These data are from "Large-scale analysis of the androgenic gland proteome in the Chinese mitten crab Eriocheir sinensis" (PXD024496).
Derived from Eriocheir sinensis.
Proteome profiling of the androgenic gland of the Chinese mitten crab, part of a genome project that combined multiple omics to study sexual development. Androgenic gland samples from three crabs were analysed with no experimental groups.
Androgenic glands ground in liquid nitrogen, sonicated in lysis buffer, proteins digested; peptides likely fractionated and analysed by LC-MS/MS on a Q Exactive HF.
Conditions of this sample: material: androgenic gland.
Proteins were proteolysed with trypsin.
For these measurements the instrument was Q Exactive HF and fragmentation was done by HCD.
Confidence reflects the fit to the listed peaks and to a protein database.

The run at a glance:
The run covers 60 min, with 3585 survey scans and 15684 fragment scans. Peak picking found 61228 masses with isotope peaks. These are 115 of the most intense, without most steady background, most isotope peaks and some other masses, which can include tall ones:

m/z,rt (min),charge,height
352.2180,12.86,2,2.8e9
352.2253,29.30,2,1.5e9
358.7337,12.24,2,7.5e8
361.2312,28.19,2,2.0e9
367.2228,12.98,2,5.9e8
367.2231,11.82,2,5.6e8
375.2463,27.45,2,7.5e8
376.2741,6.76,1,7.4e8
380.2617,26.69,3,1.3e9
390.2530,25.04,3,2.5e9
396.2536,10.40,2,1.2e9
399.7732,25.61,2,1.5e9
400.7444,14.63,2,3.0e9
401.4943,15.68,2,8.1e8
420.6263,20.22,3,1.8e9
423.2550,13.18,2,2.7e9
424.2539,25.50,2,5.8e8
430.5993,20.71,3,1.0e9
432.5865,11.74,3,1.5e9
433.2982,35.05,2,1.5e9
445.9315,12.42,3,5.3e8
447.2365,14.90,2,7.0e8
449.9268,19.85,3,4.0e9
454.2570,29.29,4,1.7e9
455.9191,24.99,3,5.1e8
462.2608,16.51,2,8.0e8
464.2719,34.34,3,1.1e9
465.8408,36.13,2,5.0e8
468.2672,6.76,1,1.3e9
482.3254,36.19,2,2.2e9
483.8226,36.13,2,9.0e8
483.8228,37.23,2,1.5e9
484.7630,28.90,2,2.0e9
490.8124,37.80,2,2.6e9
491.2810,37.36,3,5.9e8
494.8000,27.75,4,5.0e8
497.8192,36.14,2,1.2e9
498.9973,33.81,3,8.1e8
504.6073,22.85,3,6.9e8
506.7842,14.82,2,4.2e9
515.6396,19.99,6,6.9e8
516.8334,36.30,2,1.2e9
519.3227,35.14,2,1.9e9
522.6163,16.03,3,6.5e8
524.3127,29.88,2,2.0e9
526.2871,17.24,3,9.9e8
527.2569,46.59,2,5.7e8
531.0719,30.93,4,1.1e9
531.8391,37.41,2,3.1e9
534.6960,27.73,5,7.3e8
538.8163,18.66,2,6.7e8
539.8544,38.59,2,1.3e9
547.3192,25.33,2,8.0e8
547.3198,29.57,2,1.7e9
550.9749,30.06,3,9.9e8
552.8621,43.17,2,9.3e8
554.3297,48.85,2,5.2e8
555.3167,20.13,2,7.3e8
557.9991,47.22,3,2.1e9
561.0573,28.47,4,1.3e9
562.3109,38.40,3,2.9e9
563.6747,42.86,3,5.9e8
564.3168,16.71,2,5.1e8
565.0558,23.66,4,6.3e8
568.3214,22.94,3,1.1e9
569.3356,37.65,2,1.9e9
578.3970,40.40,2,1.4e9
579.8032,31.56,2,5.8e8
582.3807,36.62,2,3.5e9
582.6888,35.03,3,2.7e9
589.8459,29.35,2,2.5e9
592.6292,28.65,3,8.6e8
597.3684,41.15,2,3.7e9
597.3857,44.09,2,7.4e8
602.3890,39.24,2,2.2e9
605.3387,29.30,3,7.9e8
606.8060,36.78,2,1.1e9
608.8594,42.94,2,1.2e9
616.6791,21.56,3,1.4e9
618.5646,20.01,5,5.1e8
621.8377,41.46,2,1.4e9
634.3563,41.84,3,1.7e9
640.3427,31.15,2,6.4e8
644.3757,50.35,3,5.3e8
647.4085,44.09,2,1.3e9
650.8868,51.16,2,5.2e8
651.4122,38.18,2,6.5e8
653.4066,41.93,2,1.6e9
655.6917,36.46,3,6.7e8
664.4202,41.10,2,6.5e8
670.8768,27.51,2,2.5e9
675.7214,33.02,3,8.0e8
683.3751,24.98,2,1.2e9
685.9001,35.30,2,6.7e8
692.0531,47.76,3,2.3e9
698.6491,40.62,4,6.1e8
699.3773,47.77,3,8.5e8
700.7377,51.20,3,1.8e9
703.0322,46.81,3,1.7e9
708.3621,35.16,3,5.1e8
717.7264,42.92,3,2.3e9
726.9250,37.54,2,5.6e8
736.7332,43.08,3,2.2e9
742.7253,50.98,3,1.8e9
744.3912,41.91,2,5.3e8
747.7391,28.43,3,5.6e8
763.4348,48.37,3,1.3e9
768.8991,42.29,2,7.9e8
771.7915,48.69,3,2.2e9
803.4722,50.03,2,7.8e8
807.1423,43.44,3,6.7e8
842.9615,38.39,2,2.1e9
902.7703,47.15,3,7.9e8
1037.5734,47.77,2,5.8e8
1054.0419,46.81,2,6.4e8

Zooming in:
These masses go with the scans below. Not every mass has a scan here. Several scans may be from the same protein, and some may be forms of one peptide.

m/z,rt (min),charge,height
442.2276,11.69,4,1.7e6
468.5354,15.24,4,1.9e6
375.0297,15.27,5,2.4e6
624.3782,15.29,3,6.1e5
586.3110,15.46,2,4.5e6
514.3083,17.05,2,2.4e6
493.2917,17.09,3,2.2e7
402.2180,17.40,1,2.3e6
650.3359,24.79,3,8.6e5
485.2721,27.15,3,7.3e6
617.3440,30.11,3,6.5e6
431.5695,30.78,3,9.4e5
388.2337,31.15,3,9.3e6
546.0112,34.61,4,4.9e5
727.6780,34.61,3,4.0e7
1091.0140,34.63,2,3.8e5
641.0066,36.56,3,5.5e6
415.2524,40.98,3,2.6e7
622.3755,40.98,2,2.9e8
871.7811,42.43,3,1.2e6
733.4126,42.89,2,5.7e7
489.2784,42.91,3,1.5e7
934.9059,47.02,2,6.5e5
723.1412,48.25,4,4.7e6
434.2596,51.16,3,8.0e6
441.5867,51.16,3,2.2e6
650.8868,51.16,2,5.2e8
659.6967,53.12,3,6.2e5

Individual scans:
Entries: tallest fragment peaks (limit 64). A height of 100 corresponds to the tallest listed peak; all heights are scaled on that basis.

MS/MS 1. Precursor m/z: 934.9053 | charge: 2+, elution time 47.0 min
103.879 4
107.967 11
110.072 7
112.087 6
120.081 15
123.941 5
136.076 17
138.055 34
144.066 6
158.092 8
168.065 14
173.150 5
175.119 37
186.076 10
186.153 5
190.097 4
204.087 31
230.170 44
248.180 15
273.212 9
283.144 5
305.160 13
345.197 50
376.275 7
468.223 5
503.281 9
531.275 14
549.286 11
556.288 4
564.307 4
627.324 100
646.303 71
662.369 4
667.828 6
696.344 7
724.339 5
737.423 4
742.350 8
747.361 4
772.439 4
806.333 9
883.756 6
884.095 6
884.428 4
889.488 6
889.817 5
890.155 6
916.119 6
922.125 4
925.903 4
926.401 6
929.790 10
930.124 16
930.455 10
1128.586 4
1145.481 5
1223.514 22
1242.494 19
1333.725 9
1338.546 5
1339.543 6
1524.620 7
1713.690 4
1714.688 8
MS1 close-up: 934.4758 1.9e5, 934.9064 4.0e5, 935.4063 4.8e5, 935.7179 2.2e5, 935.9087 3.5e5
Assigned peaks: y1 +R 175.119, y4 +AYF 556.288, y5 +A 627.324, y6 +N(deam) 742.350, y10 1223.514, y11 +N(deam) 1338.546, y12 +W 1524.620, b1 +(tmt)-D 345.197, b2 +W 531.275, b3 +N(deam) 646.303, b4 +C(cam) 806.333, b8 1242.494, y1-NH3 158.092, y2-NH3 305.160, y3-NH3 468.223, a2 503.281, p-H2O++ 925.903, p-NH3++ 926.401, imm(R-NH3) 112.087, imm(F) 120.081, imm(Y) 136.076, whole tag 230.170, y11 13C 1339.543
Proposed peptides: {"(tmt)-DWN(deam)C(cam)FSSN(deam)AAYFR": "99%"}
Source protein: Cryptocyanin (A0A0A6ZD98, Eriocheir sinensis)

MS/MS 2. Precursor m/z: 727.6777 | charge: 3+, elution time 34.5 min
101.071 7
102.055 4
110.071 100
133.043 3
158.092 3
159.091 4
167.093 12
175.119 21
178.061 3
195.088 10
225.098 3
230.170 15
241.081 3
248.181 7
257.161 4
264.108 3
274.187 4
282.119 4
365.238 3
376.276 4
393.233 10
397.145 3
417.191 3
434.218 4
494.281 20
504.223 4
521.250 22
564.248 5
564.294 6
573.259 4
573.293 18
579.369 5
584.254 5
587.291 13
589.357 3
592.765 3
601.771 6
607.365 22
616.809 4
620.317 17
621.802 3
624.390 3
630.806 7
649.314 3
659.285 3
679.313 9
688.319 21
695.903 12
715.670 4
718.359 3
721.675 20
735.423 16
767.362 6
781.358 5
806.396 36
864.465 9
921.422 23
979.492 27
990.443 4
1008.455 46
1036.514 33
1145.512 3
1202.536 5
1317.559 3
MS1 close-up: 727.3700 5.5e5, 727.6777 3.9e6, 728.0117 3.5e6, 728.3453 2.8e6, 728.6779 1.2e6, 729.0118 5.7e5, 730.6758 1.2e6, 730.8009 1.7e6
Assigned peaks: y1 +R 175.119, y2 +V 274.187, y3 +C(cam) 434.218, y4 +S 521.250, y5 +V 620.317, y6 +W 806.396, y7 +D 921.422, y8 +S 1008.455, y9 +H 1145.512, y9++ 573.259, y10 +G 1202.536, y10++ 601.771, y11 +D 1317.559, y11++ 659.285, b1 +(tmt)-Y 393.233, b2 +T 494.281, b3 +I 607.365, b4 +Q 735.423, b5 +E 864.465, b6 +D 979.492, b7 +G 1036.514, b8++ +H 587.291, b9++ +S 630.806, b10++ +D 688.319, b11++ +W 781.358, y1-NH3 158.092, y2-NH3 257.161, y3-NH3 417.191, y4-NH3 504.223, y8-H2O 990.443, y10-H2O++ 592.765, b3-H2O 589.357, b9-H2O++ 621.802, b10-H2O++ 679.313, a1 365.238, a3 579.369, p-H2O+++ 721.675, internal GH-CO 167.093, internal GH 195.088, internal HS 225.098, internal GHS-H2O 264.108, internal GHS 282.119, internal DGHS 397.145, imm(Q) 101.071, imm(E) 102.055, imm(H) 110.071, imm(C(cam)) 133.043, imm(W) 159.091, whole tag 230.170
Proposed peptides: {"(tmt)-YTIQEDGHSDWVSC(cam)VR": "99%"}
Source protein: Small ribosomal subunit protein RACK1 (A0A0N9EIN2, Eriocheir sinensis)

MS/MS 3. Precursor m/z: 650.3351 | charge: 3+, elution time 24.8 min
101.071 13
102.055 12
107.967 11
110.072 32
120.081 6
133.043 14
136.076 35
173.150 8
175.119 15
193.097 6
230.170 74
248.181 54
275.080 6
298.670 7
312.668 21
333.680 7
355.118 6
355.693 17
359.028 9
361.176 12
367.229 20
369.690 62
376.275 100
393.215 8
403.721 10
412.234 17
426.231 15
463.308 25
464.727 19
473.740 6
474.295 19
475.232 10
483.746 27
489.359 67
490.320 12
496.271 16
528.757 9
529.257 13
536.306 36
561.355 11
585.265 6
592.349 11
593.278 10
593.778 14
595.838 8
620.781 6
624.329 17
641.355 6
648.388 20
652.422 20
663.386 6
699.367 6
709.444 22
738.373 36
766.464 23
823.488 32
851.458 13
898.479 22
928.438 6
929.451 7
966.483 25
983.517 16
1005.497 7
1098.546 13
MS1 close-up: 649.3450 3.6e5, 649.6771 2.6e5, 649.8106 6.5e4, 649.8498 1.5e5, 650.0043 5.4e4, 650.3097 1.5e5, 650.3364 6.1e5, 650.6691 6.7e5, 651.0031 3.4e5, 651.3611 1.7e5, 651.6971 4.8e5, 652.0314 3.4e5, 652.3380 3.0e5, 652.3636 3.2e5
Assigned peaks: y1 +K(tmt) 376.275, y2 +L 489.359, y3 +Y 652.422, y4 +G 709.444, y5 +G 766.464, y6 +G 823.488, y7 +C(cam) 983.517, y8 +D 1098.546, b1 +(tmt)-H 367.229, b2 +E 496.271, b3 +Q 624.329, b3++ 312.668, b4 +N 738.373, b4++ 369.690, b5 +I 851.458, b5++ 426.231, b6 +D 966.483, b6++ 483.746, b9++ +C(cam)GG 620.781, b4-NH3++ 361.176, b6-NH3++ 475.232, internal C(cam)GG 275.080, imm(Q) 101.071, imm(E) 102.055, imm(H) 110.072, imm(C(cam)) 133.043, imm(Y) 136.076, whole tag 230.170
Proposed peptides: {"(tmt)-HEQNIDC(cam)GGGYLK(tmt)": "99%"}
Source protein: Calreticulin (A0A193DUV8, Eriocheir sinensis)

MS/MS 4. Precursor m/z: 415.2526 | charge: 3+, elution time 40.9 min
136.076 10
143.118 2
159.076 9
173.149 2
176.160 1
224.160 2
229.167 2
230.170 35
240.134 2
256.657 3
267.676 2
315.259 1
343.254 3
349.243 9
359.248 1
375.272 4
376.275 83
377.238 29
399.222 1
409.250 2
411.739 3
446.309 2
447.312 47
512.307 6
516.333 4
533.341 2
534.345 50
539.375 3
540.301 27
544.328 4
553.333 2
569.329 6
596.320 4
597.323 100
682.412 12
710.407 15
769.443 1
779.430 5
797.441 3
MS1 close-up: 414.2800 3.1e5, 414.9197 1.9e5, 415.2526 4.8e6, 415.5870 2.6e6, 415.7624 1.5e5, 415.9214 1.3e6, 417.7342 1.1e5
Assigned peaks: y1 +K(tmt) 376.275, y2 +A 447.312, y2++ 224.160, y3 +S 534.345, y3++ 267.676, b1 +(tmt)-F 377.238, b2 +Y 540.301, b3 +G 597.323, b4 +L 710.407, b5 +S 797.441, y1-NH3 359.248, y3-H2O 516.333, b5-H2O 779.430, a1 349.243, a2 512.307, a3 569.329, a4 682.412, a5 769.443, p-H2O+++ 409.250, internal SA 159.076, imm(Y) 136.076, whole tag 230.170
Proposed peptides: {"(tmt)-FYGLSAK(tmt)": "98%"}
Source protein: Calreticulin (A0A193DUV8, Eriocheir sinensis)

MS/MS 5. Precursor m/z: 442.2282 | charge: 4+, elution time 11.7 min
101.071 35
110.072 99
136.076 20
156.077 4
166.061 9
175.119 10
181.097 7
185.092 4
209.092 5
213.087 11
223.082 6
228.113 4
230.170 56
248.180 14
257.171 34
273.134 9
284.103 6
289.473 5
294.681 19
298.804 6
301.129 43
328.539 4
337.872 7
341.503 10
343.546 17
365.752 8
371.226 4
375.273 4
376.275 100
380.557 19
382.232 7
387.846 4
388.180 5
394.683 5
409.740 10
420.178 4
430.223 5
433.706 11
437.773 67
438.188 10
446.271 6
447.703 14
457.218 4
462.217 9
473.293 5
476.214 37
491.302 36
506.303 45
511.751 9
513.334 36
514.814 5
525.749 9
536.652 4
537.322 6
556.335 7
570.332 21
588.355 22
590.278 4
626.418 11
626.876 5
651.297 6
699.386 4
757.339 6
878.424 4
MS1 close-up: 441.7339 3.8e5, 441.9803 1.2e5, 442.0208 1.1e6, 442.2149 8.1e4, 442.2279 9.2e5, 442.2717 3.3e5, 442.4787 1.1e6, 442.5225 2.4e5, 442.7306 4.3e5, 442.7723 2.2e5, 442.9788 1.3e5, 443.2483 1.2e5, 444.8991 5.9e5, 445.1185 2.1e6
Assigned peaks: y1 +K(tmt) 376.275, y2 +D 491.302, y3 +P 588.355, y3++ 294.681, b2 +YH 301.129, b3 +H 438.188, b6 +YGV 757.339, b7++ +H 447.703, b7+++ 298.804, b8++ +G 476.214, b9++ +V 525.749, y2-H2O 473.293, y4-NH3 699.386, b3-H2O 420.178, a2 273.134, internal PD-CO 185.092, internal PD 213.087, internal HYGV 457.218, imm(Q) 101.071, imm(H) 110.072, imm(Y) 136.076, whole tag 230.170
Proposed peptides: {"YHHYGVHGVQPDK(tmt)": "99%"}
Source protein: Cryptocyanin (A0A0A6ZD98, Eriocheir sinensis)

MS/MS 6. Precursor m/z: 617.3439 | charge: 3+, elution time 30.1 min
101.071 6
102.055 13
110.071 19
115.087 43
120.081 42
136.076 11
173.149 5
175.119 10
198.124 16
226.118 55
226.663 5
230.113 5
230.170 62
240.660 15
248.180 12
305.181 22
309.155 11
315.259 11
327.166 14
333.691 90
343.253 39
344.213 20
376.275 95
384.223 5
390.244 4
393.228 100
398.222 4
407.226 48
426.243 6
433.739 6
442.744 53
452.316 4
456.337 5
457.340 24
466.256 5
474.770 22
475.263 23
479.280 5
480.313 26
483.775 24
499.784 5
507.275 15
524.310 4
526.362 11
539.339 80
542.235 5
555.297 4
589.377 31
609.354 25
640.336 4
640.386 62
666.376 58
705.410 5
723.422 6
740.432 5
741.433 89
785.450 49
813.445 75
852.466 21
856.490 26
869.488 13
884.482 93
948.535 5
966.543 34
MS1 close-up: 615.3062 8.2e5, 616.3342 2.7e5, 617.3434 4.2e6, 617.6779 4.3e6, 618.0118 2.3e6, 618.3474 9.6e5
Assigned peaks: y1 +K(tmt) 376.275, y2 +Y 539.339, y3 +T 640.386, y4 +T 741.433, y5 +Q 869.488, y6 +P 966.543, y6++ 483.775, b1 +(tmt)-L 343.253, b2 +H 480.313, b2++ 240.660, b3 +E 609.354, b3++ 305.181, b4 +G 666.376, b4++ 333.691, b5 +F 813.445, b5++ 407.226, b6 +A 884.482, b6++ 442.744, b8++ +PQ 555.297, y4-H2O 723.422, y5-NH3 852.466, y5-H2O++ 426.243, y6-H2O 948.535, y6-H2O++ 474.770, y6-NH3++ 475.263, b5-H2O++ 398.222, b6-H2O++ 433.739, a1 315.259, a2 452.316, a5 785.450, a6 856.490, internal PQ-CO 198.124, internal PQ 226.118, internal QT 230.113, internal PQT-H2O 309.155, internal PQT 327.166, imm(Q) 101.071, imm(E) 102.055, imm(H) 110.071, imm(F) 120.081, imm(Y) 136.076, whole tag 230.170
Proposed peptides: {"(tmt)-LHEGFAPQTTYK(tmt)": "99%"}
Source protein: Cryptocyanin (A0A0A6ZD98, Eriocheir sinensis)

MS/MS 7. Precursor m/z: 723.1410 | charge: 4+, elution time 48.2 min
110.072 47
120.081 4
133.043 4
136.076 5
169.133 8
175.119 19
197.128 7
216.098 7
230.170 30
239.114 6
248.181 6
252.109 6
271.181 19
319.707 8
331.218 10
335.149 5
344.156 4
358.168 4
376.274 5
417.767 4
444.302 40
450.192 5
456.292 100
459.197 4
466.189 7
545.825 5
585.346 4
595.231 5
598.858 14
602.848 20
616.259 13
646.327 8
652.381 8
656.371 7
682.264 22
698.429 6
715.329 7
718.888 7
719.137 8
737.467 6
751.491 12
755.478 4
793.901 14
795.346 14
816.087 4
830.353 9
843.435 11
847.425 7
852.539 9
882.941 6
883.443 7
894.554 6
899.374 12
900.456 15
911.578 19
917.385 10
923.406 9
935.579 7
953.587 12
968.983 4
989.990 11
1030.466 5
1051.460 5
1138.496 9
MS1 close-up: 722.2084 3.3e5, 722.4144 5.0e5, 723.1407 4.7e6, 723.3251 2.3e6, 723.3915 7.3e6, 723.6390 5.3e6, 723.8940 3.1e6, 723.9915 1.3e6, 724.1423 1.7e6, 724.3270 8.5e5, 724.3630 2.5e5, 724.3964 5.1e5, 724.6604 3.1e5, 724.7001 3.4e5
Assigned peaks: y1 +R 175.119, y8 911.578, y8++ 456.292, y11++ +AVD 598.858, y12++ +D 656.371, y14++ +C(cam)D 793.901, y15++ +V 843.435, y16++ +N 900.456, y17++ +H 968.983, y17+++ 646.327, y22+++ 816.087, b1 +(tmt)-T 331.218, b2 +L 444.302, b5 +PPI 751.491, b6 +T 852.539, b7 +T 953.587, b8++ +H 545.825, b9++ +N 602.848, b10++ +V 652.381, b13++ +C(cam)DD 847.425, b14++ +A 882.941, b16++ +VD 989.990, y5-NH3 585.346, y6-NH3 698.429, y8-NH3 894.554, b7-H2O 935.579, p-NH3++++ 718.888, internal PV-CO 169.133, internal PV 197.128, internal TH 239.114, internal HN 252.109, imm(H) 110.072, imm(C(cam)) 133.043, whole tag 230.170, p-NH3++++ 13C 719.137, b14++ 13C 883.443
Proposed peptides: {"(tmt)-TLPPITTHNVC(cam)DDAVDPVLSALRR": "95%"}
Source protein: Glycogen [starch] synthase (A0A6S4HKC6, Eriocheir sinensis)

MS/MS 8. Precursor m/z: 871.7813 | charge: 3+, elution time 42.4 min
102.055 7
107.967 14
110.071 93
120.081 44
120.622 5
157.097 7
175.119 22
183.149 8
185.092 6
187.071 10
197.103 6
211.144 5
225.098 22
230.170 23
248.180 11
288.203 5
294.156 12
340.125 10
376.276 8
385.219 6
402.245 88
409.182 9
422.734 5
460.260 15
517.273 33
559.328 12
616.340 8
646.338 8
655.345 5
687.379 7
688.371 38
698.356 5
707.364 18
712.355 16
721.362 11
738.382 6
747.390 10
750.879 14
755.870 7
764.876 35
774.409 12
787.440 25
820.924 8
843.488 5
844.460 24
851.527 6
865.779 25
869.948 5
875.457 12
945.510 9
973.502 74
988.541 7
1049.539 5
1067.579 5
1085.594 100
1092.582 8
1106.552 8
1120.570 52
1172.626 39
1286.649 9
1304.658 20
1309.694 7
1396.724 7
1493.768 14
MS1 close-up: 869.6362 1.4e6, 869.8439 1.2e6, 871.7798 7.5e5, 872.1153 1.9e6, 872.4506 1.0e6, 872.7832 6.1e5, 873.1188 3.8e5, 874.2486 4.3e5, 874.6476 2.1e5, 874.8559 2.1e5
Assigned peaks: y1 +R 175.119, y2 +L 288.203, y3 +N 402.245, y4 +N(deam) 517.273, y5 +V 616.340, y6 +A 687.379, y7 +S 774.409, y8 +T 875.457, y9 +L 988.541, y10 +P 1085.594, y11 +S 1172.626, y12 +H 1309.694, y12++ 655.345, y13 +S 1396.724, y14 +P 1493.768, y14++ 747.390, y15++ +F 820.924, b2 +(tmt)-TE 460.260, b3 +V 559.328, b4 +E 688.371, b5 +V 787.440, b6 +G 844.460, b7 +E 973.502, b8 +F 1120.570, b10 +PS 1304.658, b11++ +H 721.362, b12++ +S 764.876, b14++ +PL 869.948, b19++ 1106.552, y3-NH3 385.219, y10-H2O 1067.579, y12-H2O++ 646.338, y14-H2O++ 738.382, b10-H2O 1286.649, b11-H2O++ 712.355, b12-H2O++ 755.870, a7 945.510, a8 1092.582, p-H2O+++ 865.779, internal VG 157.097, internal PL-CO 183.149, internal PS 185.092, internal GE 187.071, internal SH-CO 197.103, internal PL 211.144, internal SH 225.098, internal PSHS 409.182, imm(E) 102.055, imm(H) 110.071, imm(F) 120.081, whole tag 230.170
Proposed peptides: {"(tmt)-TEVEVGEFPSHSPLTSAVN(deam)NLR": "99%"}
Source protein: Glycogen [starch] synthase (A0A6S4HKC6, Eriocheir sinensis)

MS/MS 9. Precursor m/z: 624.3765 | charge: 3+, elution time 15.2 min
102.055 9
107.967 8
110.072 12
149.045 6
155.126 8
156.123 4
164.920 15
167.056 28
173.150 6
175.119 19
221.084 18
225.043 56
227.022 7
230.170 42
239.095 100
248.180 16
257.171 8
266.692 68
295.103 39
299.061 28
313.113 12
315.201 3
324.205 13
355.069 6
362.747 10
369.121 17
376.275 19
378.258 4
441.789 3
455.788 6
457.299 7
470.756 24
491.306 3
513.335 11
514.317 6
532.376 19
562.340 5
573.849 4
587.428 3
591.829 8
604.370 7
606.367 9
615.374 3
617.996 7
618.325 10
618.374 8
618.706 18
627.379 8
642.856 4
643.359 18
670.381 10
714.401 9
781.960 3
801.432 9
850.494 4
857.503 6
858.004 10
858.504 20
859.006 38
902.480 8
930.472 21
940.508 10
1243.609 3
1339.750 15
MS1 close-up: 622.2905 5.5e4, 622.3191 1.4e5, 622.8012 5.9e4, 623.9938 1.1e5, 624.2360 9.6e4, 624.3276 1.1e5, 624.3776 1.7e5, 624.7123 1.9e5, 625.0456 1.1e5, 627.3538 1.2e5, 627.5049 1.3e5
Assigned peaks: y1 +R 175.119, y2 +K(tmt) 532.376, y2++ 266.692, y3++ +N(deam) 324.205, y9++ 642.856, b1 +(tmt)-K(tmt) 587.428, b2++ +H 362.747, b3++ +W 455.788, b4++ +A 491.306, b6++ +AA 562.340, b8 +TN(deam) 1339.750, b8++ 670.381, p-H2O+++ 618.374, p-NH3+++ 618.706, imm(H) 110.072, whole tag 230.170
Proposed peptides: {"(tmt)-K(tmt)HWAAATN(deam)K(tmt)R": "99%"}
Source protein: Cryptocyanin (A0A0A6ZD98, Eriocheir sinensis)

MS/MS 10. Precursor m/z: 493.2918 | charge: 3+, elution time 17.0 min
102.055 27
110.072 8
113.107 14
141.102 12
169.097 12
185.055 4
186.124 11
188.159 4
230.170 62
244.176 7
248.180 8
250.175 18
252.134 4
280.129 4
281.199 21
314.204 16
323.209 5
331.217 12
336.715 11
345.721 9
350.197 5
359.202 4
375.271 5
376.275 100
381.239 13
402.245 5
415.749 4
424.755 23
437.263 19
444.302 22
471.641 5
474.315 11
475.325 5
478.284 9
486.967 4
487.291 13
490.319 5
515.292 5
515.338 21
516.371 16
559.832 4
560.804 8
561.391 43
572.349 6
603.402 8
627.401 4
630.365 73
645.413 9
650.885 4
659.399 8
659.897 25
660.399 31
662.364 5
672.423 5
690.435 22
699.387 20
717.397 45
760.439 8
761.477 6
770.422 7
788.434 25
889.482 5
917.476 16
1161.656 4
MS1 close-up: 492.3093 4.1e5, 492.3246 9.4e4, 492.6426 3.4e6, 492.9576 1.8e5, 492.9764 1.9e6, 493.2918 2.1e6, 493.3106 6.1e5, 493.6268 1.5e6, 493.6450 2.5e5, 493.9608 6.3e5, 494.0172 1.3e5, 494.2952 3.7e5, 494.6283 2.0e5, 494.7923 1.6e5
Assigned peaks: y1 +K(tmt) 376.275, y2 +N 490.319, b1 +(tmt)-T 331.217, b3 +AL 515.338, b4 +D 630.365, b5 +S 717.397, b5-H2O 699.387, whole tag 230.170
Proposed peptides: {"(tmt)-TALDSNRNK(tmt) with an M+1 precursor": "75%"}

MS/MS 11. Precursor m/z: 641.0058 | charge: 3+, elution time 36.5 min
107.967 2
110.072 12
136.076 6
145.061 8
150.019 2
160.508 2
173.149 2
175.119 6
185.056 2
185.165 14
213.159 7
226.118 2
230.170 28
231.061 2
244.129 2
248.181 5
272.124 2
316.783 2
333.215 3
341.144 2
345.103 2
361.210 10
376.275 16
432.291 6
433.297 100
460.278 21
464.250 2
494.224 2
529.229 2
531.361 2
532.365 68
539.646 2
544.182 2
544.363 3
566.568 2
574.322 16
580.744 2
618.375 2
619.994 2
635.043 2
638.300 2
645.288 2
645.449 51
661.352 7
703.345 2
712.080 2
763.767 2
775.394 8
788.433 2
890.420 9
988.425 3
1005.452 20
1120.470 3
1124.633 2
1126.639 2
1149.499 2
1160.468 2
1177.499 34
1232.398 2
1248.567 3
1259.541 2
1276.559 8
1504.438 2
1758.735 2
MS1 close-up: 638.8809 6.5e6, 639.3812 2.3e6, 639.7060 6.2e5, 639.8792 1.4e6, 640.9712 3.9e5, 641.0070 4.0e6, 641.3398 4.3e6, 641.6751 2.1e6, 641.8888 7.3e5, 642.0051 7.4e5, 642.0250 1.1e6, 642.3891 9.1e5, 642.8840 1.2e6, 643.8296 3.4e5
Assigned peaks: y1 +K(tmt) 376.275, y2 +G 433.297, y3 +V 532.365, y4 +L 645.449, b1 +(tmt)-M 361.210, b2 +V 460.278, b3 +N 574.322, b4 +S 661.352, b5 +N 775.394, b6 +D 890.420, b7 +D 1005.452, b8 +N(deam) 1120.470, b9 +G 1177.499, b10 +V 1276.559, b7-NH3 988.425, b9-NH3 1160.468, b10-NH3 1259.541, a1 333.215, a9 1149.499, a10 1248.567, internal VL-CO 185.165, internal VL 213.159, internal DD 231.061, internal N(deam)GV 272.124, internal NDD 345.103, whole tag 230.170
Proposed peptides: {"(tmt)-MVNSNDDN(deam)GVLVGK(tmt)": "98%"}
Source protein: protein-glutamine gamma-glutamyltransferase (J9PCH1, Eriocheir sinensis)

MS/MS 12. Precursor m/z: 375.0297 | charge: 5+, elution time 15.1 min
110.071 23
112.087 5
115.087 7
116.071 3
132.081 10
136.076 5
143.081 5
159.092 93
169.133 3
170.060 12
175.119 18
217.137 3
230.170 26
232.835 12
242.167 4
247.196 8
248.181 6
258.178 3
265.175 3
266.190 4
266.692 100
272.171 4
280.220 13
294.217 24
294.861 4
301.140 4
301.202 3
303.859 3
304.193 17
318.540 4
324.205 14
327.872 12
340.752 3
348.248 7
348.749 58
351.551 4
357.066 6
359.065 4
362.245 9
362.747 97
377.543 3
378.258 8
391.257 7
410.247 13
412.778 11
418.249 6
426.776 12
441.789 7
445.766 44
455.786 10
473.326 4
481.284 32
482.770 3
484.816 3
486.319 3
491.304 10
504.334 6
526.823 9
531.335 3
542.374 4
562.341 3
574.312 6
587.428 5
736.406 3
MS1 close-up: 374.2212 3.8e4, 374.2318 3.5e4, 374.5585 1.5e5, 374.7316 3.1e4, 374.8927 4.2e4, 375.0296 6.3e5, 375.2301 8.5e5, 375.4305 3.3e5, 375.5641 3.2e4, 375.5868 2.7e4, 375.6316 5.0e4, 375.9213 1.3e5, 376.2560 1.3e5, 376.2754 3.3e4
The same neutral mass as scan 9, in a different charge state and at about the same time. Recurring here: that scan's b1, b2++, b3++, b4++, b6++, y1, y2++ and y3++.
Assigned peaks: y1 +R 175.119, y2++ +K(tmt) 266.692, y3++ +N(deam) 324.205, y5++ +AT 410.247, y6++ +A 445.766, y7++ +A 481.284, b1 +(tmt)-K(tmt) 587.428, b1++ 294.217, b2++ +H 362.747, b2+++ 242.167, b3++ +W 455.786, b3+++ 304.193, b4++ +A 491.304, b4+++ 327.872, b5++ +A 526.823, b5+++ 351.551, b6++ +A 562.341, y2-NH3++ 258.178, internal AA-CO 115.087, internal AA 143.081, imm(H) 110.071, imm(R-NH3) 112.087, imm(W) 159.092, whole tag 230.170
Proposed peptides: {"(tmt)-K(tmt)HWAAATN(deam)K(tmt)R": "99%"}
Source protein: Cryptocyanin (A0A0A6ZD98, Eriocheir sinensis)

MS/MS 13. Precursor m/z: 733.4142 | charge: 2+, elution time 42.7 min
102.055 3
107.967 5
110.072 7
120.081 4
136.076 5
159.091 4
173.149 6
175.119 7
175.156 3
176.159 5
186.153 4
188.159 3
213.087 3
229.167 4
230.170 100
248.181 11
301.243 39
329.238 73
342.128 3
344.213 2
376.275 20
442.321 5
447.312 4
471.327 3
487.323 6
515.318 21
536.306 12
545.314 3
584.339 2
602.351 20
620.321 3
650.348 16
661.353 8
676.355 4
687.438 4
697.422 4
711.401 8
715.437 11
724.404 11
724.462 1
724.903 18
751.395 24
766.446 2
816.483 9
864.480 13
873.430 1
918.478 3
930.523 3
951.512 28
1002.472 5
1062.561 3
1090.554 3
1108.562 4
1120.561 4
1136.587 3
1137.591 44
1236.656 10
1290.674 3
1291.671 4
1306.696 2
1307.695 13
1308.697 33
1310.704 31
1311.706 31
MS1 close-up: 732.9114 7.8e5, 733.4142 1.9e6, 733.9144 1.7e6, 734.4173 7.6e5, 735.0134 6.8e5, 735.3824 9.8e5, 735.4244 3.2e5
Assigned peaks: y1 +K(tmt) 376.275, y2 +C(cam) 536.306, y3 +N 650.348, y4 +T 751.395, y5 +L 864.480, y6 +S 951.512, y7 +W 1137.591, b1 +(tmt)-V 329.238, b2 +W 515.318, b3 +S 602.351, b4 +L 715.437, b5 +T 816.483, b6 +N 930.523, b7 +C(cam) 1090.554, y7-NH3 1120.561, b3-H2O 584.339, b4-H2O 697.422, a1 301.243, a2 487.323, a4 687.438, a7 1062.561, p-H2O++ 724.404, p-NH3++ 724.903, imm(W) 159.091, whole tag 230.170
Proposed peptides: {"(tmt)-VWSLTNC(cam)K(tmt)": "99%"}
Source protein: Small ribosomal subunit protein RACK1 (A0A0N9EIN2, Eriocheir sinensis)

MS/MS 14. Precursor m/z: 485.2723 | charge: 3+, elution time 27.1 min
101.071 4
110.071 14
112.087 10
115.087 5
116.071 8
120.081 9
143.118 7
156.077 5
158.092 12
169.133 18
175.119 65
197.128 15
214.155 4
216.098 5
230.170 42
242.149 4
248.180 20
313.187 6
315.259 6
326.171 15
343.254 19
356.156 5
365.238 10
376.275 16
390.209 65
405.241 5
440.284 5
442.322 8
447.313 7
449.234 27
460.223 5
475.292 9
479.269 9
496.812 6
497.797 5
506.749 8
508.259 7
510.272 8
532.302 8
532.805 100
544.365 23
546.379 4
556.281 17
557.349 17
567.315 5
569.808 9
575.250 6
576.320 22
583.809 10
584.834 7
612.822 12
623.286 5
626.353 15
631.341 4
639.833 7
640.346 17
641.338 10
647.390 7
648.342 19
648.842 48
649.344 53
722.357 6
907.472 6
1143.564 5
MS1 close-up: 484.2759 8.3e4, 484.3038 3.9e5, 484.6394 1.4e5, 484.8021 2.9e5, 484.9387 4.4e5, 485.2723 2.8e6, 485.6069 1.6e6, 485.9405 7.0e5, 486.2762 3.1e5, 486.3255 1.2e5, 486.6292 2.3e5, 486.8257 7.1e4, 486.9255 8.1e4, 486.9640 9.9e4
Assigned peaks: y1 +R 175.119, y5++ 440.284, y6++ +D 497.797, b2 +(tmt)-DD 460.223, b3 +D 575.250, b5++ +K(tmt)S 510.272, b6++ +F 583.809, b7++ +L 640.346, y1-NH3 158.092, b7-H2O++ 631.341, p-H2O+++ 479.269, imm(R-NH3) 112.087, imm(F) 120.081, whole tag 230.170
Proposed peptides: {"(tmt)-DDDK(tmt)SFLR": "70%"}
Source protein: Iron-sulfur cluster assembly 2 homolog, mitochondrial (A0A2L1K407, Eriocheir sinensis), if the peptide is right

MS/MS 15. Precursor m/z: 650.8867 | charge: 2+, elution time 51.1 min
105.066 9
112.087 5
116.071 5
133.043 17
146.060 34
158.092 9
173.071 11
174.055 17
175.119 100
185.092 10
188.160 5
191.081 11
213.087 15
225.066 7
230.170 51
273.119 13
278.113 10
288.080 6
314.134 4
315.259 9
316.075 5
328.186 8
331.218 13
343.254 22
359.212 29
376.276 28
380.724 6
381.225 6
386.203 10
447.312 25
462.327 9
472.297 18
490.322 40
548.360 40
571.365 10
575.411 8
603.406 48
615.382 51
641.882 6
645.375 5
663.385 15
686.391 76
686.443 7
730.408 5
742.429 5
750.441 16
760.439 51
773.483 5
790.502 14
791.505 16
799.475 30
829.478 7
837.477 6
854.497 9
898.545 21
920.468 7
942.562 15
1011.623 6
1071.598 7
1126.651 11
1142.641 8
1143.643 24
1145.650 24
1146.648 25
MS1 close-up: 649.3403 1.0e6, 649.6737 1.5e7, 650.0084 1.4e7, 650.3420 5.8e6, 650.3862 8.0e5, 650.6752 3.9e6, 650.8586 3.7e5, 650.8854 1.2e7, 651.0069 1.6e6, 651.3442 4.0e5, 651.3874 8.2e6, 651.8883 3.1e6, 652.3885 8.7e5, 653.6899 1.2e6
Assigned peaks: y1 +R 175.119, y5 615.382, y6 +D 730.408, y7 +V 829.478, y8 +I 942.562, b1 +(tmt)-E 359.212, b2 +I 472.297, b3 +V 571.365, b4 +D 686.391, b5 +I 799.475, b6 +V 898.545, b7 +L 1011.623, b8 +D 1126.651, y1-NH3 158.092, y2-NH3 273.119, y3-NH3 386.203, a1 331.218, p-H2O++ 641.882, internal IVD 328.186, imm(R-NH3) 112.087, whole tag 230.170
Proposed peptides: {"(tmt)-EIVDIVLDR": "99%"}
Source protein: Tubulin alpha chain (TUBA, A0A1L1WPD3, Eriocheir sinensis)

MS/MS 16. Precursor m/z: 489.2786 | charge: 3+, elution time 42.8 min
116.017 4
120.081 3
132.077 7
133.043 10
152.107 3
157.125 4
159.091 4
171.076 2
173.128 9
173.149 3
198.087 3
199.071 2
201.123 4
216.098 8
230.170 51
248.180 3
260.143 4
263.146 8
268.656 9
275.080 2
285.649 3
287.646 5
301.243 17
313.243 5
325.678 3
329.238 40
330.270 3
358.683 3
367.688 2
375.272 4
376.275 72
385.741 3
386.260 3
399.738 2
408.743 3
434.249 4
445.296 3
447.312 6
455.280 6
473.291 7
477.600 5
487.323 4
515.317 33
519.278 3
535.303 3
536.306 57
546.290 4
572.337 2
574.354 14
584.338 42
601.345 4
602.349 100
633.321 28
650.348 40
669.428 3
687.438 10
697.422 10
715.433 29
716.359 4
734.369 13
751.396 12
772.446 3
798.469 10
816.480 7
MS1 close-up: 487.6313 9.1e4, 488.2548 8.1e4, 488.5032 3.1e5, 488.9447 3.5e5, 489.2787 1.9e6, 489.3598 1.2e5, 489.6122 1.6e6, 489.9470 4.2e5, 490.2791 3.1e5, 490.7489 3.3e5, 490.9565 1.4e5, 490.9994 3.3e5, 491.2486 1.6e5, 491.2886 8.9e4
Same neutral mass as scan 13, in a different charge state and at about the same time. Recurring here: scan 13's b2, b3, b4, b5, y1, y2, y3 and y4.
Assigned peaks: y1 +K(tmt) 376.275, y2 +C(cam) 536.306, y2++ 268.656, y3 +N 650.348, y3++ 325.678, y4 +T 751.396, b1 +(tmt)-V 329.238, b2 +W 515.317, b3 +S 602.349, b4 +L 715.433, b5 +T 816.480, y2-NH3 519.278, y2-NH3++ 260.143, y3-NH3 633.321, y4-NH3 734.369, y4-NH3++ 367.688, b3-H2O 584.338, b4-H2O 697.422, b5-H2O 798.469, a1 301.243, a2 487.323, a3 574.354, a4 687.438, internal SL-CO 173.128, internal TN-H2O 198.087, internal SL 201.123, internal TN 216.098, internal NC(cam) 275.080, imm(C(cam)) 133.043, imm(W) 159.091, whole tag 230.170
Proposed peptides: {"(tmt)-VWSLTNC(cam)K(tmt)": "99%"}
Source protein: Small ribosomal subunit protein RACK1 (A0A0N9EIN2, Eriocheir sinensis)

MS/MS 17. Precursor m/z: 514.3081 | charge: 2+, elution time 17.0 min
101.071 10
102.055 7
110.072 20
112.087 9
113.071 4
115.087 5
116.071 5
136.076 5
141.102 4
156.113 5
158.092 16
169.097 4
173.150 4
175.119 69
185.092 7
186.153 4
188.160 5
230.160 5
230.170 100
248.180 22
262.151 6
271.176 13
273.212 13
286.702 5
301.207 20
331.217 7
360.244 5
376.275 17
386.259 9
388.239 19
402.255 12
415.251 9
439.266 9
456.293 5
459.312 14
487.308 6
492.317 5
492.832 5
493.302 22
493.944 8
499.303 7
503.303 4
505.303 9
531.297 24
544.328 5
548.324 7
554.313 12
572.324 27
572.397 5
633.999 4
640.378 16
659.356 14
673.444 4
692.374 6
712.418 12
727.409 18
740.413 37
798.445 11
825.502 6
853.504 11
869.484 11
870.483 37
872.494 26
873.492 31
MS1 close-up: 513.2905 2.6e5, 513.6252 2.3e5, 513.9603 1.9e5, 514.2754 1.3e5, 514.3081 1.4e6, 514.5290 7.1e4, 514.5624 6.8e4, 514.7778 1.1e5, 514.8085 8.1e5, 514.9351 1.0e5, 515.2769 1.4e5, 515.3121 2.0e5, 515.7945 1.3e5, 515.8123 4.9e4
Assigned peaks: y1 +R 175.119, y4 +PAL 456.293, y6 +PS 640.378, y7 +S 727.409, b1 +(tmt)-A 301.207, b2 +S 388.239, b4 +PS 572.324, b6 +PA 740.413, b7 +L 853.504, y1-NH3 158.092, y2-NH3 271.176, y4-NH3 439.266, b4-H2O 554.313, a1 273.212, a2 360.244, a4 544.328, a6 712.418, a7 825.502, p-H2O++ 505.303, imm(R-NH3) 112.087, whole tag 230.170
Proposed peptides: {"(tmt)-ASPSPALR": "65%"}
Source protein: Serine/threonine-protein kinase TOR (mTOR, A0A8K1YT57, Eriocheir sinensis), if the peptide is right

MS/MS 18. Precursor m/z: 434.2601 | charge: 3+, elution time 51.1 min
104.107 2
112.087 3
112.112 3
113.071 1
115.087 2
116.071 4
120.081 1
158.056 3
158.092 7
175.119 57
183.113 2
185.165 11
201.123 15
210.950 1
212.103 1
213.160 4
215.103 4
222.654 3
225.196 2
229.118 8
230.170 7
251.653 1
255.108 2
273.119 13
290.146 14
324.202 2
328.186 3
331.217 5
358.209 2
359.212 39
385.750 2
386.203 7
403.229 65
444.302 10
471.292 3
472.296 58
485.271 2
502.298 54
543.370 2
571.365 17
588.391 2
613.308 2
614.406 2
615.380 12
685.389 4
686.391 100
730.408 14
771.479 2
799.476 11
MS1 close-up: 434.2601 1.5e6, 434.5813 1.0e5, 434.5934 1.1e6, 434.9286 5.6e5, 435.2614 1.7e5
The same neutral mass as scan 15, in a different charge state and at about the same time. Shared peaks include that scan's b1, b2, b3, b4, b5, y1, y5 and y6.
Assigned peaks: y1 +R 175.119, y2 +D 290.146, y3 +L 403.229, y4 +V 502.298, y4++ 251.653, y5 +I 615.380, y6 +D 730.408, b1 +(tmt)-E 359.212, b2 +I 472.296, b3 +V 571.365, b4 +D 686.391, b5 +I 799.476, y1-NH3 158.092, y2-NH3 273.119, y3-NH3 386.203, y4-NH3 485.271, a1 331.217, a2 444.302, a3 543.370, a5 771.479, internal IV-CO 185.165, internal DI-CO 201.123, internal IV 213.160, internal VD 215.103, internal DI 229.118, internal IVD 328.186, imm(R-NH3) 112.087, whole tag 230.170
Proposed peptides: {"(tmt)-EIVDIVLDR": "99%"}
Source protein: Tubulin alpha chain (TUBA, A0A1L1WPD3, Eriocheir sinensis)

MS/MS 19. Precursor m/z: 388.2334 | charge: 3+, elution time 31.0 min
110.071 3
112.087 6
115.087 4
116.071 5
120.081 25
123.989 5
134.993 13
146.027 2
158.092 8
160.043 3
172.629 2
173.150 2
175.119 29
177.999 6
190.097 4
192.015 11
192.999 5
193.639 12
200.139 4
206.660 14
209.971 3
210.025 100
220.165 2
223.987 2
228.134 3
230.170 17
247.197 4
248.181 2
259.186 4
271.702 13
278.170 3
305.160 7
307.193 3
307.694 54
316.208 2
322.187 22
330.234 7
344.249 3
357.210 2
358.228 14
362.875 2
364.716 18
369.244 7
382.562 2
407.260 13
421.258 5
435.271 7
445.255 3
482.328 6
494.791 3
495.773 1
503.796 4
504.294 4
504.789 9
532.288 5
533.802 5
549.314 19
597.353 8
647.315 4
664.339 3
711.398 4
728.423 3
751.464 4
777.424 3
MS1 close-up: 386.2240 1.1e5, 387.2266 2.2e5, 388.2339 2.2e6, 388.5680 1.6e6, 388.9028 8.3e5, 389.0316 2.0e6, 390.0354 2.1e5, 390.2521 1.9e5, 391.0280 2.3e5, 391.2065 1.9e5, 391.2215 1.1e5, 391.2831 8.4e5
Assigned peaks: y1 +R 175.119, y2 +F 322.187, y3 +I 435.271, y4 +N 549.314, y5 +D 664.339, y6 +I 777.424, b1++ +(tmt)-R 193.639, b3++ +ID 307.694, b4 +N 728.423, b4++ 364.716, b5++ +I 421.258, b6++ +F 494.791, y1-NH3 158.092, y2-NH3 305.160, y4-NH3 532.288, y5-NH3 647.315, b2-NH3 482.328, b3-NH3 597.353, b4-NH3 711.398, p-NH3+++ 382.562, internal NI-CO 200.139, internal NI 228.134, imm(R-NH3) 112.087, imm(F) 120.081, whole tag 230.170
Proposed peptides: {"(tmt)-RIDNIFR": "99%"}
Source protein: Cryptocyanin (A0A0A6ZD98, Eriocheir sinensis)

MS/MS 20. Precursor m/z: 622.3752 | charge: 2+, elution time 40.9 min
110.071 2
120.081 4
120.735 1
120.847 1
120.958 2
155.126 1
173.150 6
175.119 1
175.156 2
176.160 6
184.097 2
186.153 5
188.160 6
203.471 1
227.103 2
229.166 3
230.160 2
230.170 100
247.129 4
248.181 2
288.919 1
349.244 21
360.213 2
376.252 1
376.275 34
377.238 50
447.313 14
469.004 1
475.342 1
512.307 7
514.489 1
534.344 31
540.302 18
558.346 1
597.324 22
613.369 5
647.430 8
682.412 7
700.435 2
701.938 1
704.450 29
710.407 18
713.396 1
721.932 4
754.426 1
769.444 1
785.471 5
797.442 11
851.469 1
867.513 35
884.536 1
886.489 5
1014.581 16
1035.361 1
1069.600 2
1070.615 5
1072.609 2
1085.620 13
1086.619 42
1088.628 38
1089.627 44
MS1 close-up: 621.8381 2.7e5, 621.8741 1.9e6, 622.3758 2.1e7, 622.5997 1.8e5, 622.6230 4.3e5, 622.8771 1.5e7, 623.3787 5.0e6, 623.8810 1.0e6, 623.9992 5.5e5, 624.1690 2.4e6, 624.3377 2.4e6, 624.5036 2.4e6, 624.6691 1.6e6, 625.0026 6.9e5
Same neutral mass as scan 4, at another charge and at about the same time. Recurring here: that scan's b1, b2, b3, b4, b5, y1, y2 and y3.
Assigned peaks: y1 +K(tmt) 376.275, y2 +A 447.313, y3 +S 534.344, y4 +L 647.430, y5 +G 704.450, y6 +Y 867.513, b1 +(tmt)-F 377.238, b2 +Y 540.302, b3 +G 597.324, b4 +L 710.407, b5 +S 797.442, a1 349.244, a2 512.307, a4 682.412, a5 769.444, p-H2O++ 613.369, imm(F) 120.081, whole tag 230.170
Proposed peptides: {"(tmt)-FYGLSAK(tmt)": "99%"}
Source protein: Calreticulin (A0A193DUV8, Eriocheir sinensis)

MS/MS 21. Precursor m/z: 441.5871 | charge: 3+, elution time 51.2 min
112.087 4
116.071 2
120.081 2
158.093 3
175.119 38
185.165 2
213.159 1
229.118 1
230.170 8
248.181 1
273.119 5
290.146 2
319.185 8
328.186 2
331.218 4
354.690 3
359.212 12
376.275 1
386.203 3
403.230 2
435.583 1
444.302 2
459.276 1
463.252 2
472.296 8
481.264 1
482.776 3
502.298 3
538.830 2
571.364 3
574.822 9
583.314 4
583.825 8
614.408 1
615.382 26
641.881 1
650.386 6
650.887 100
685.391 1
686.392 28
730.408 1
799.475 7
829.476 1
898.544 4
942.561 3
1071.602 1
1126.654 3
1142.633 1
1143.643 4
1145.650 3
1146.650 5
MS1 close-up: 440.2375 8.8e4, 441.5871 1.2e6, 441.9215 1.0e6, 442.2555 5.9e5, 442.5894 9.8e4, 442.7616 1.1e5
Relative to scan 15, the neutral mass is about 21.98 Da heavier. Recurring here: that scan's b1, b2, b3, y1 and y5.
Assigned peaks: y1 +R 175.119, y2 +D 290.146, y3 +L 403.230, y4 +V 502.298, y5 +I 615.382, y8++ +IVD(na) 482.776, b1 +(tmt)-E 359.212, b2 +I 472.296, b3 +V 571.364, y1-NH3 158.093, y2-NH3 273.119, y3-NH3 386.203, a1 331.218, a2 444.302, p-H2O+++ 435.583, internal VLD 328.186, internal IVD(na)I 463.252, imm(R-NH3) 112.087, whole tag 230.170
Proposed peptides: {"(tmt)-EIVDIVLDR, carrying a sodium ion in place of a proton (+21.982 Da) at an undetermined site": "90%"}
Source protein: Tubulin alpha chain (TUBA, A0A1L1WPD3, Eriocheir sinensis)

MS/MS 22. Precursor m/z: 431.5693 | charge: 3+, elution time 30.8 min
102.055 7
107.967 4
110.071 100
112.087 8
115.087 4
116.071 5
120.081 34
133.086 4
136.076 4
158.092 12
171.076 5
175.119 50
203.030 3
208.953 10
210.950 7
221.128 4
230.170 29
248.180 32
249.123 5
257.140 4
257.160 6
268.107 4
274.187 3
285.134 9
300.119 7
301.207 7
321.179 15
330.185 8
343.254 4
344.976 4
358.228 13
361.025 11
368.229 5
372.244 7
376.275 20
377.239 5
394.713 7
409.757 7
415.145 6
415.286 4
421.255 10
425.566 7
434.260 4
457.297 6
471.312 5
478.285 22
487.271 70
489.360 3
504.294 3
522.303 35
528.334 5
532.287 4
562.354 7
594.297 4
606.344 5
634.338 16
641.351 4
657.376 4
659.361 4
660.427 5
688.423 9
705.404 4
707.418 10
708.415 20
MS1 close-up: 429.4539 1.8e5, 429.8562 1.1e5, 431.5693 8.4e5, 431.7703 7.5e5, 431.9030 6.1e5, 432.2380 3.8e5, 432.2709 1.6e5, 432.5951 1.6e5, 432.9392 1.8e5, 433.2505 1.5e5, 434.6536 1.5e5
Assigned peaks: y1 +R 175.119, y2 +V 274.187, y3 +F 421.255, y4 +T 522.303, y5 +H 659.361, y5++ 330.185, b1 +(tmt)-A 301.207, b2 +A 372.244, b3 +D 487.271, b4 +F 634.338, y1-NH3 158.092, y2-NH3 257.160, y4-H2O 504.294, y5-H2O 641.351, y5-H2O++ 321.179, y6-H2O++ 394.713, a4 606.344, p-H2O+++ 425.566, internal TF-CO 221.128, internal TF 249.123, internal FH-CO 257.140, internal FH 285.134, imm(H) 110.071, imm(R-NH3) 112.087, imm(F) 120.081, whole tag 230.170
Proposed peptides: {"(tmt)-AADFHTFVR": "99%"}
Source protein: Epoxide hydrolase (JHEH, A0A7D5LYE8, Eriocheir sinensis)

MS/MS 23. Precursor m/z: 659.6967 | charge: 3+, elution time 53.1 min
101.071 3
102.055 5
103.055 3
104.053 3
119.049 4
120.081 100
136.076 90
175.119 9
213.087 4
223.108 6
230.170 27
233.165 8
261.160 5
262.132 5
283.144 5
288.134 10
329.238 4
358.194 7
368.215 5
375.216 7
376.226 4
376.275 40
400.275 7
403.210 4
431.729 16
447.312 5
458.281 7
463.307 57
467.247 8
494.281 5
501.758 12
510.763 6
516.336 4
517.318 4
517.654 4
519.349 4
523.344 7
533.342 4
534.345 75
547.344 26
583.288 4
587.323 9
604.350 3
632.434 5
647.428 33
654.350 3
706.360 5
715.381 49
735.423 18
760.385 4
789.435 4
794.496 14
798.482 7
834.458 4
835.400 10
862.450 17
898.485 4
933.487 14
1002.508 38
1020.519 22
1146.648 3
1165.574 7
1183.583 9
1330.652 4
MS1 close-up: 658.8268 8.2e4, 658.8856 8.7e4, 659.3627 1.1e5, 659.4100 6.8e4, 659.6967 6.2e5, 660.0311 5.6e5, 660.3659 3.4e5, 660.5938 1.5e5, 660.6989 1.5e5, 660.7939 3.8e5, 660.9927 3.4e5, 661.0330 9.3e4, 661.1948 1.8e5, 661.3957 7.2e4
Assigned peaks: y1 +K(tmt) 376.275, y2 +S 463.307, y3 +A 534.345, y4 +L 647.428, y5 +F 794.496, b1 +(tmt)-V 329.238, b2 +E 458.281, b3 +E 587.323, b4 +Q 715.381, b5 +F 862.450, b6 +A 933.487, b7 +S 1020.519, b8 +Y 1183.583, b9 +F 1330.652, y3-H2O 516.336, y3-NH3 517.318, b7-H2O 1002.508, b8-H2O 1165.574, a5 834.458, internal FL-CO 233.165, internal FL 261.160, imm(Q) 101.071, imm(E) 102.055, imm(F) 120.081, imm(Y) 136.076, whole tag 230.170
Proposed peptides: {"(tmt)-VEEQFASYFLASK(tmt)": "99%"}
Source protein: Glutathione S-transferase 7 (A0A976XJB6, Eriocheir sinensis)

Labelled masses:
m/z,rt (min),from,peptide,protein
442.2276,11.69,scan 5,YHHYGVHGVQPDK(tmt),Cryptocyanin (A0A0A6ZD98)
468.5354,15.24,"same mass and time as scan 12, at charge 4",(tmt)-K(tmt)HWAAATN(deam)K(tmt)R,Cryptocyanin (A0A0A6ZD98)
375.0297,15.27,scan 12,(tmt)-K(tmt)HWAAATN(deam)K(tmt)R,Cryptocyanin (A0A0A6ZD98)
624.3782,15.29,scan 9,(tmt)-K(tmt)HWAAATN(deam)K(tmt)R,Cryptocyanin (A0A0A6ZD98)
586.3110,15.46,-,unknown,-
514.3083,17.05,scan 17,(tmt)-ASPSPALR (uncertain),"mTOR, if the peptide is right"
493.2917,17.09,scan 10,(tmt)-TALDSNRNK(tmt) with an M+1 precursor (uncertain),-
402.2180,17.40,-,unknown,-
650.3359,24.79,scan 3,(tmt)-HEQNIDC(cam)GGGYLK(tmt),Calreticulin (A0A193DUV8)
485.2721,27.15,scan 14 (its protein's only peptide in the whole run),(tmt)-DDDK(tmt)SFLR (uncertain),"Iron-sulfur cluster assembly 2 homolog, mitochondrial (A0A2L1K407), if the peptide is right (rests on one peptide)"
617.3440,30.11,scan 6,(tmt)-LHEGFAPQTTYK(tmt),Cryptocyanin (A0A0A6ZD98)
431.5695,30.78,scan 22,(tmt)-AADFHTFVR,JHEH
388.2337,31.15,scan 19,(tmt)-RIDNIFR,Cryptocyanin (A0A0A6ZD98)
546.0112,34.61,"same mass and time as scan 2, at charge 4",(tmt)-YTIQEDGHSDWVSC(cam)VR,Small ribosomal subunit protein RACK1 (A0A0N9EIN2)
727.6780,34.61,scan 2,(tmt)-YTIQEDGHSDWVSC(cam)VR,Small ribosomal subunit protein RACK1 (A0A0N9EIN2)
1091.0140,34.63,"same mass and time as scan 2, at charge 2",(tmt)-YTIQEDGHSDWVSC(cam)VR,Small ribosomal subunit protein RACK1 (A0A0N9EIN2)
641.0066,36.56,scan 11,(tmt)-MVNSNDDN(deam)GVLVGK(tmt),protein-glutamine gamma-glutamyltransferase (J9PCH1)
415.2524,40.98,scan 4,(tmt)-FYGLSAK(tmt),Calreticulin (A0A193DUV8)
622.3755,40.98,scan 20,(tmt)-FYGLSAK(tmt),Calreticulin (A0A193DUV8)
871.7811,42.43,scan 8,(tmt)-TEVEVGEFPSHSPLTSAVN(deam)NLR,Glycogen [starch] synthase (A0A6S4HKC6)
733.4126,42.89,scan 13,(tmt)-VWSLTNC(cam)K(tmt),Small ribosomal subunit protein RACK1 (A0A0N9EIN2)
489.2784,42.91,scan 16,(tmt)-VWSLTNC(cam)K(tmt),Small ribosomal subunit protein RACK1 (A0A0N9EIN2)
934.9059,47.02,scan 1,(tmt)-DWN(deam)C(cam)FSSN(deam)AAYFR,Cryptocyanin (A0A0A6ZD98)
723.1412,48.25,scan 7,(tmt)-TLPPITTHNVC(cam)DDAVDPVLSALRR,Glycogen [starch] synthase (A0A6S4HKC6)
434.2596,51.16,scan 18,(tmt)-EIVDIVLDR,TUBA
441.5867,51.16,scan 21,"(tmt)-EIVDIVLDR, carrying a sodium ion in place of a proton (+21.982 Da) at an undetermined site",TUBA
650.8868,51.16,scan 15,(tmt)-EIVDIVLDR,TUBA
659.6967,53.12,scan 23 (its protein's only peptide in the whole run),(tmt)-VEEQFASYFLASK(tmt),Glutathione S-transferase 7 (A0A976XJB6) (rests on one peptide)

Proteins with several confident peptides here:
- Scans 1, 5, 6, 9, 12 and 19: 5 peptides of Cryptocyanin (A0A0A6ZD98, Eriocheir sinensis). These scans cover residues 93-102, 119-131, 277-288, 411-417 and 624-636 of its 678 residues.
- Scans 2, 13 and 16: 2 peptides of Small ribosomal subunit protein RACK1 (A0A0N9EIN2, Eriocheir sinensis). These scans cover residues 140-155 and 176-183 of its 318 residues.
- Scans 3, 4 and 20: 2 peptides of Calreticulin (A0A193DUV8, Eriocheir sinensis). These scans cover residues 72-78 and 97-109 of its 406 residues.
- Scans 7 and 8: 2 peptides of Glycogen [starch] synthase (A0A6S4HKC6, Eriocheir sinensis). These scans cover residues 79-100 and 448-471 of its 697 residues.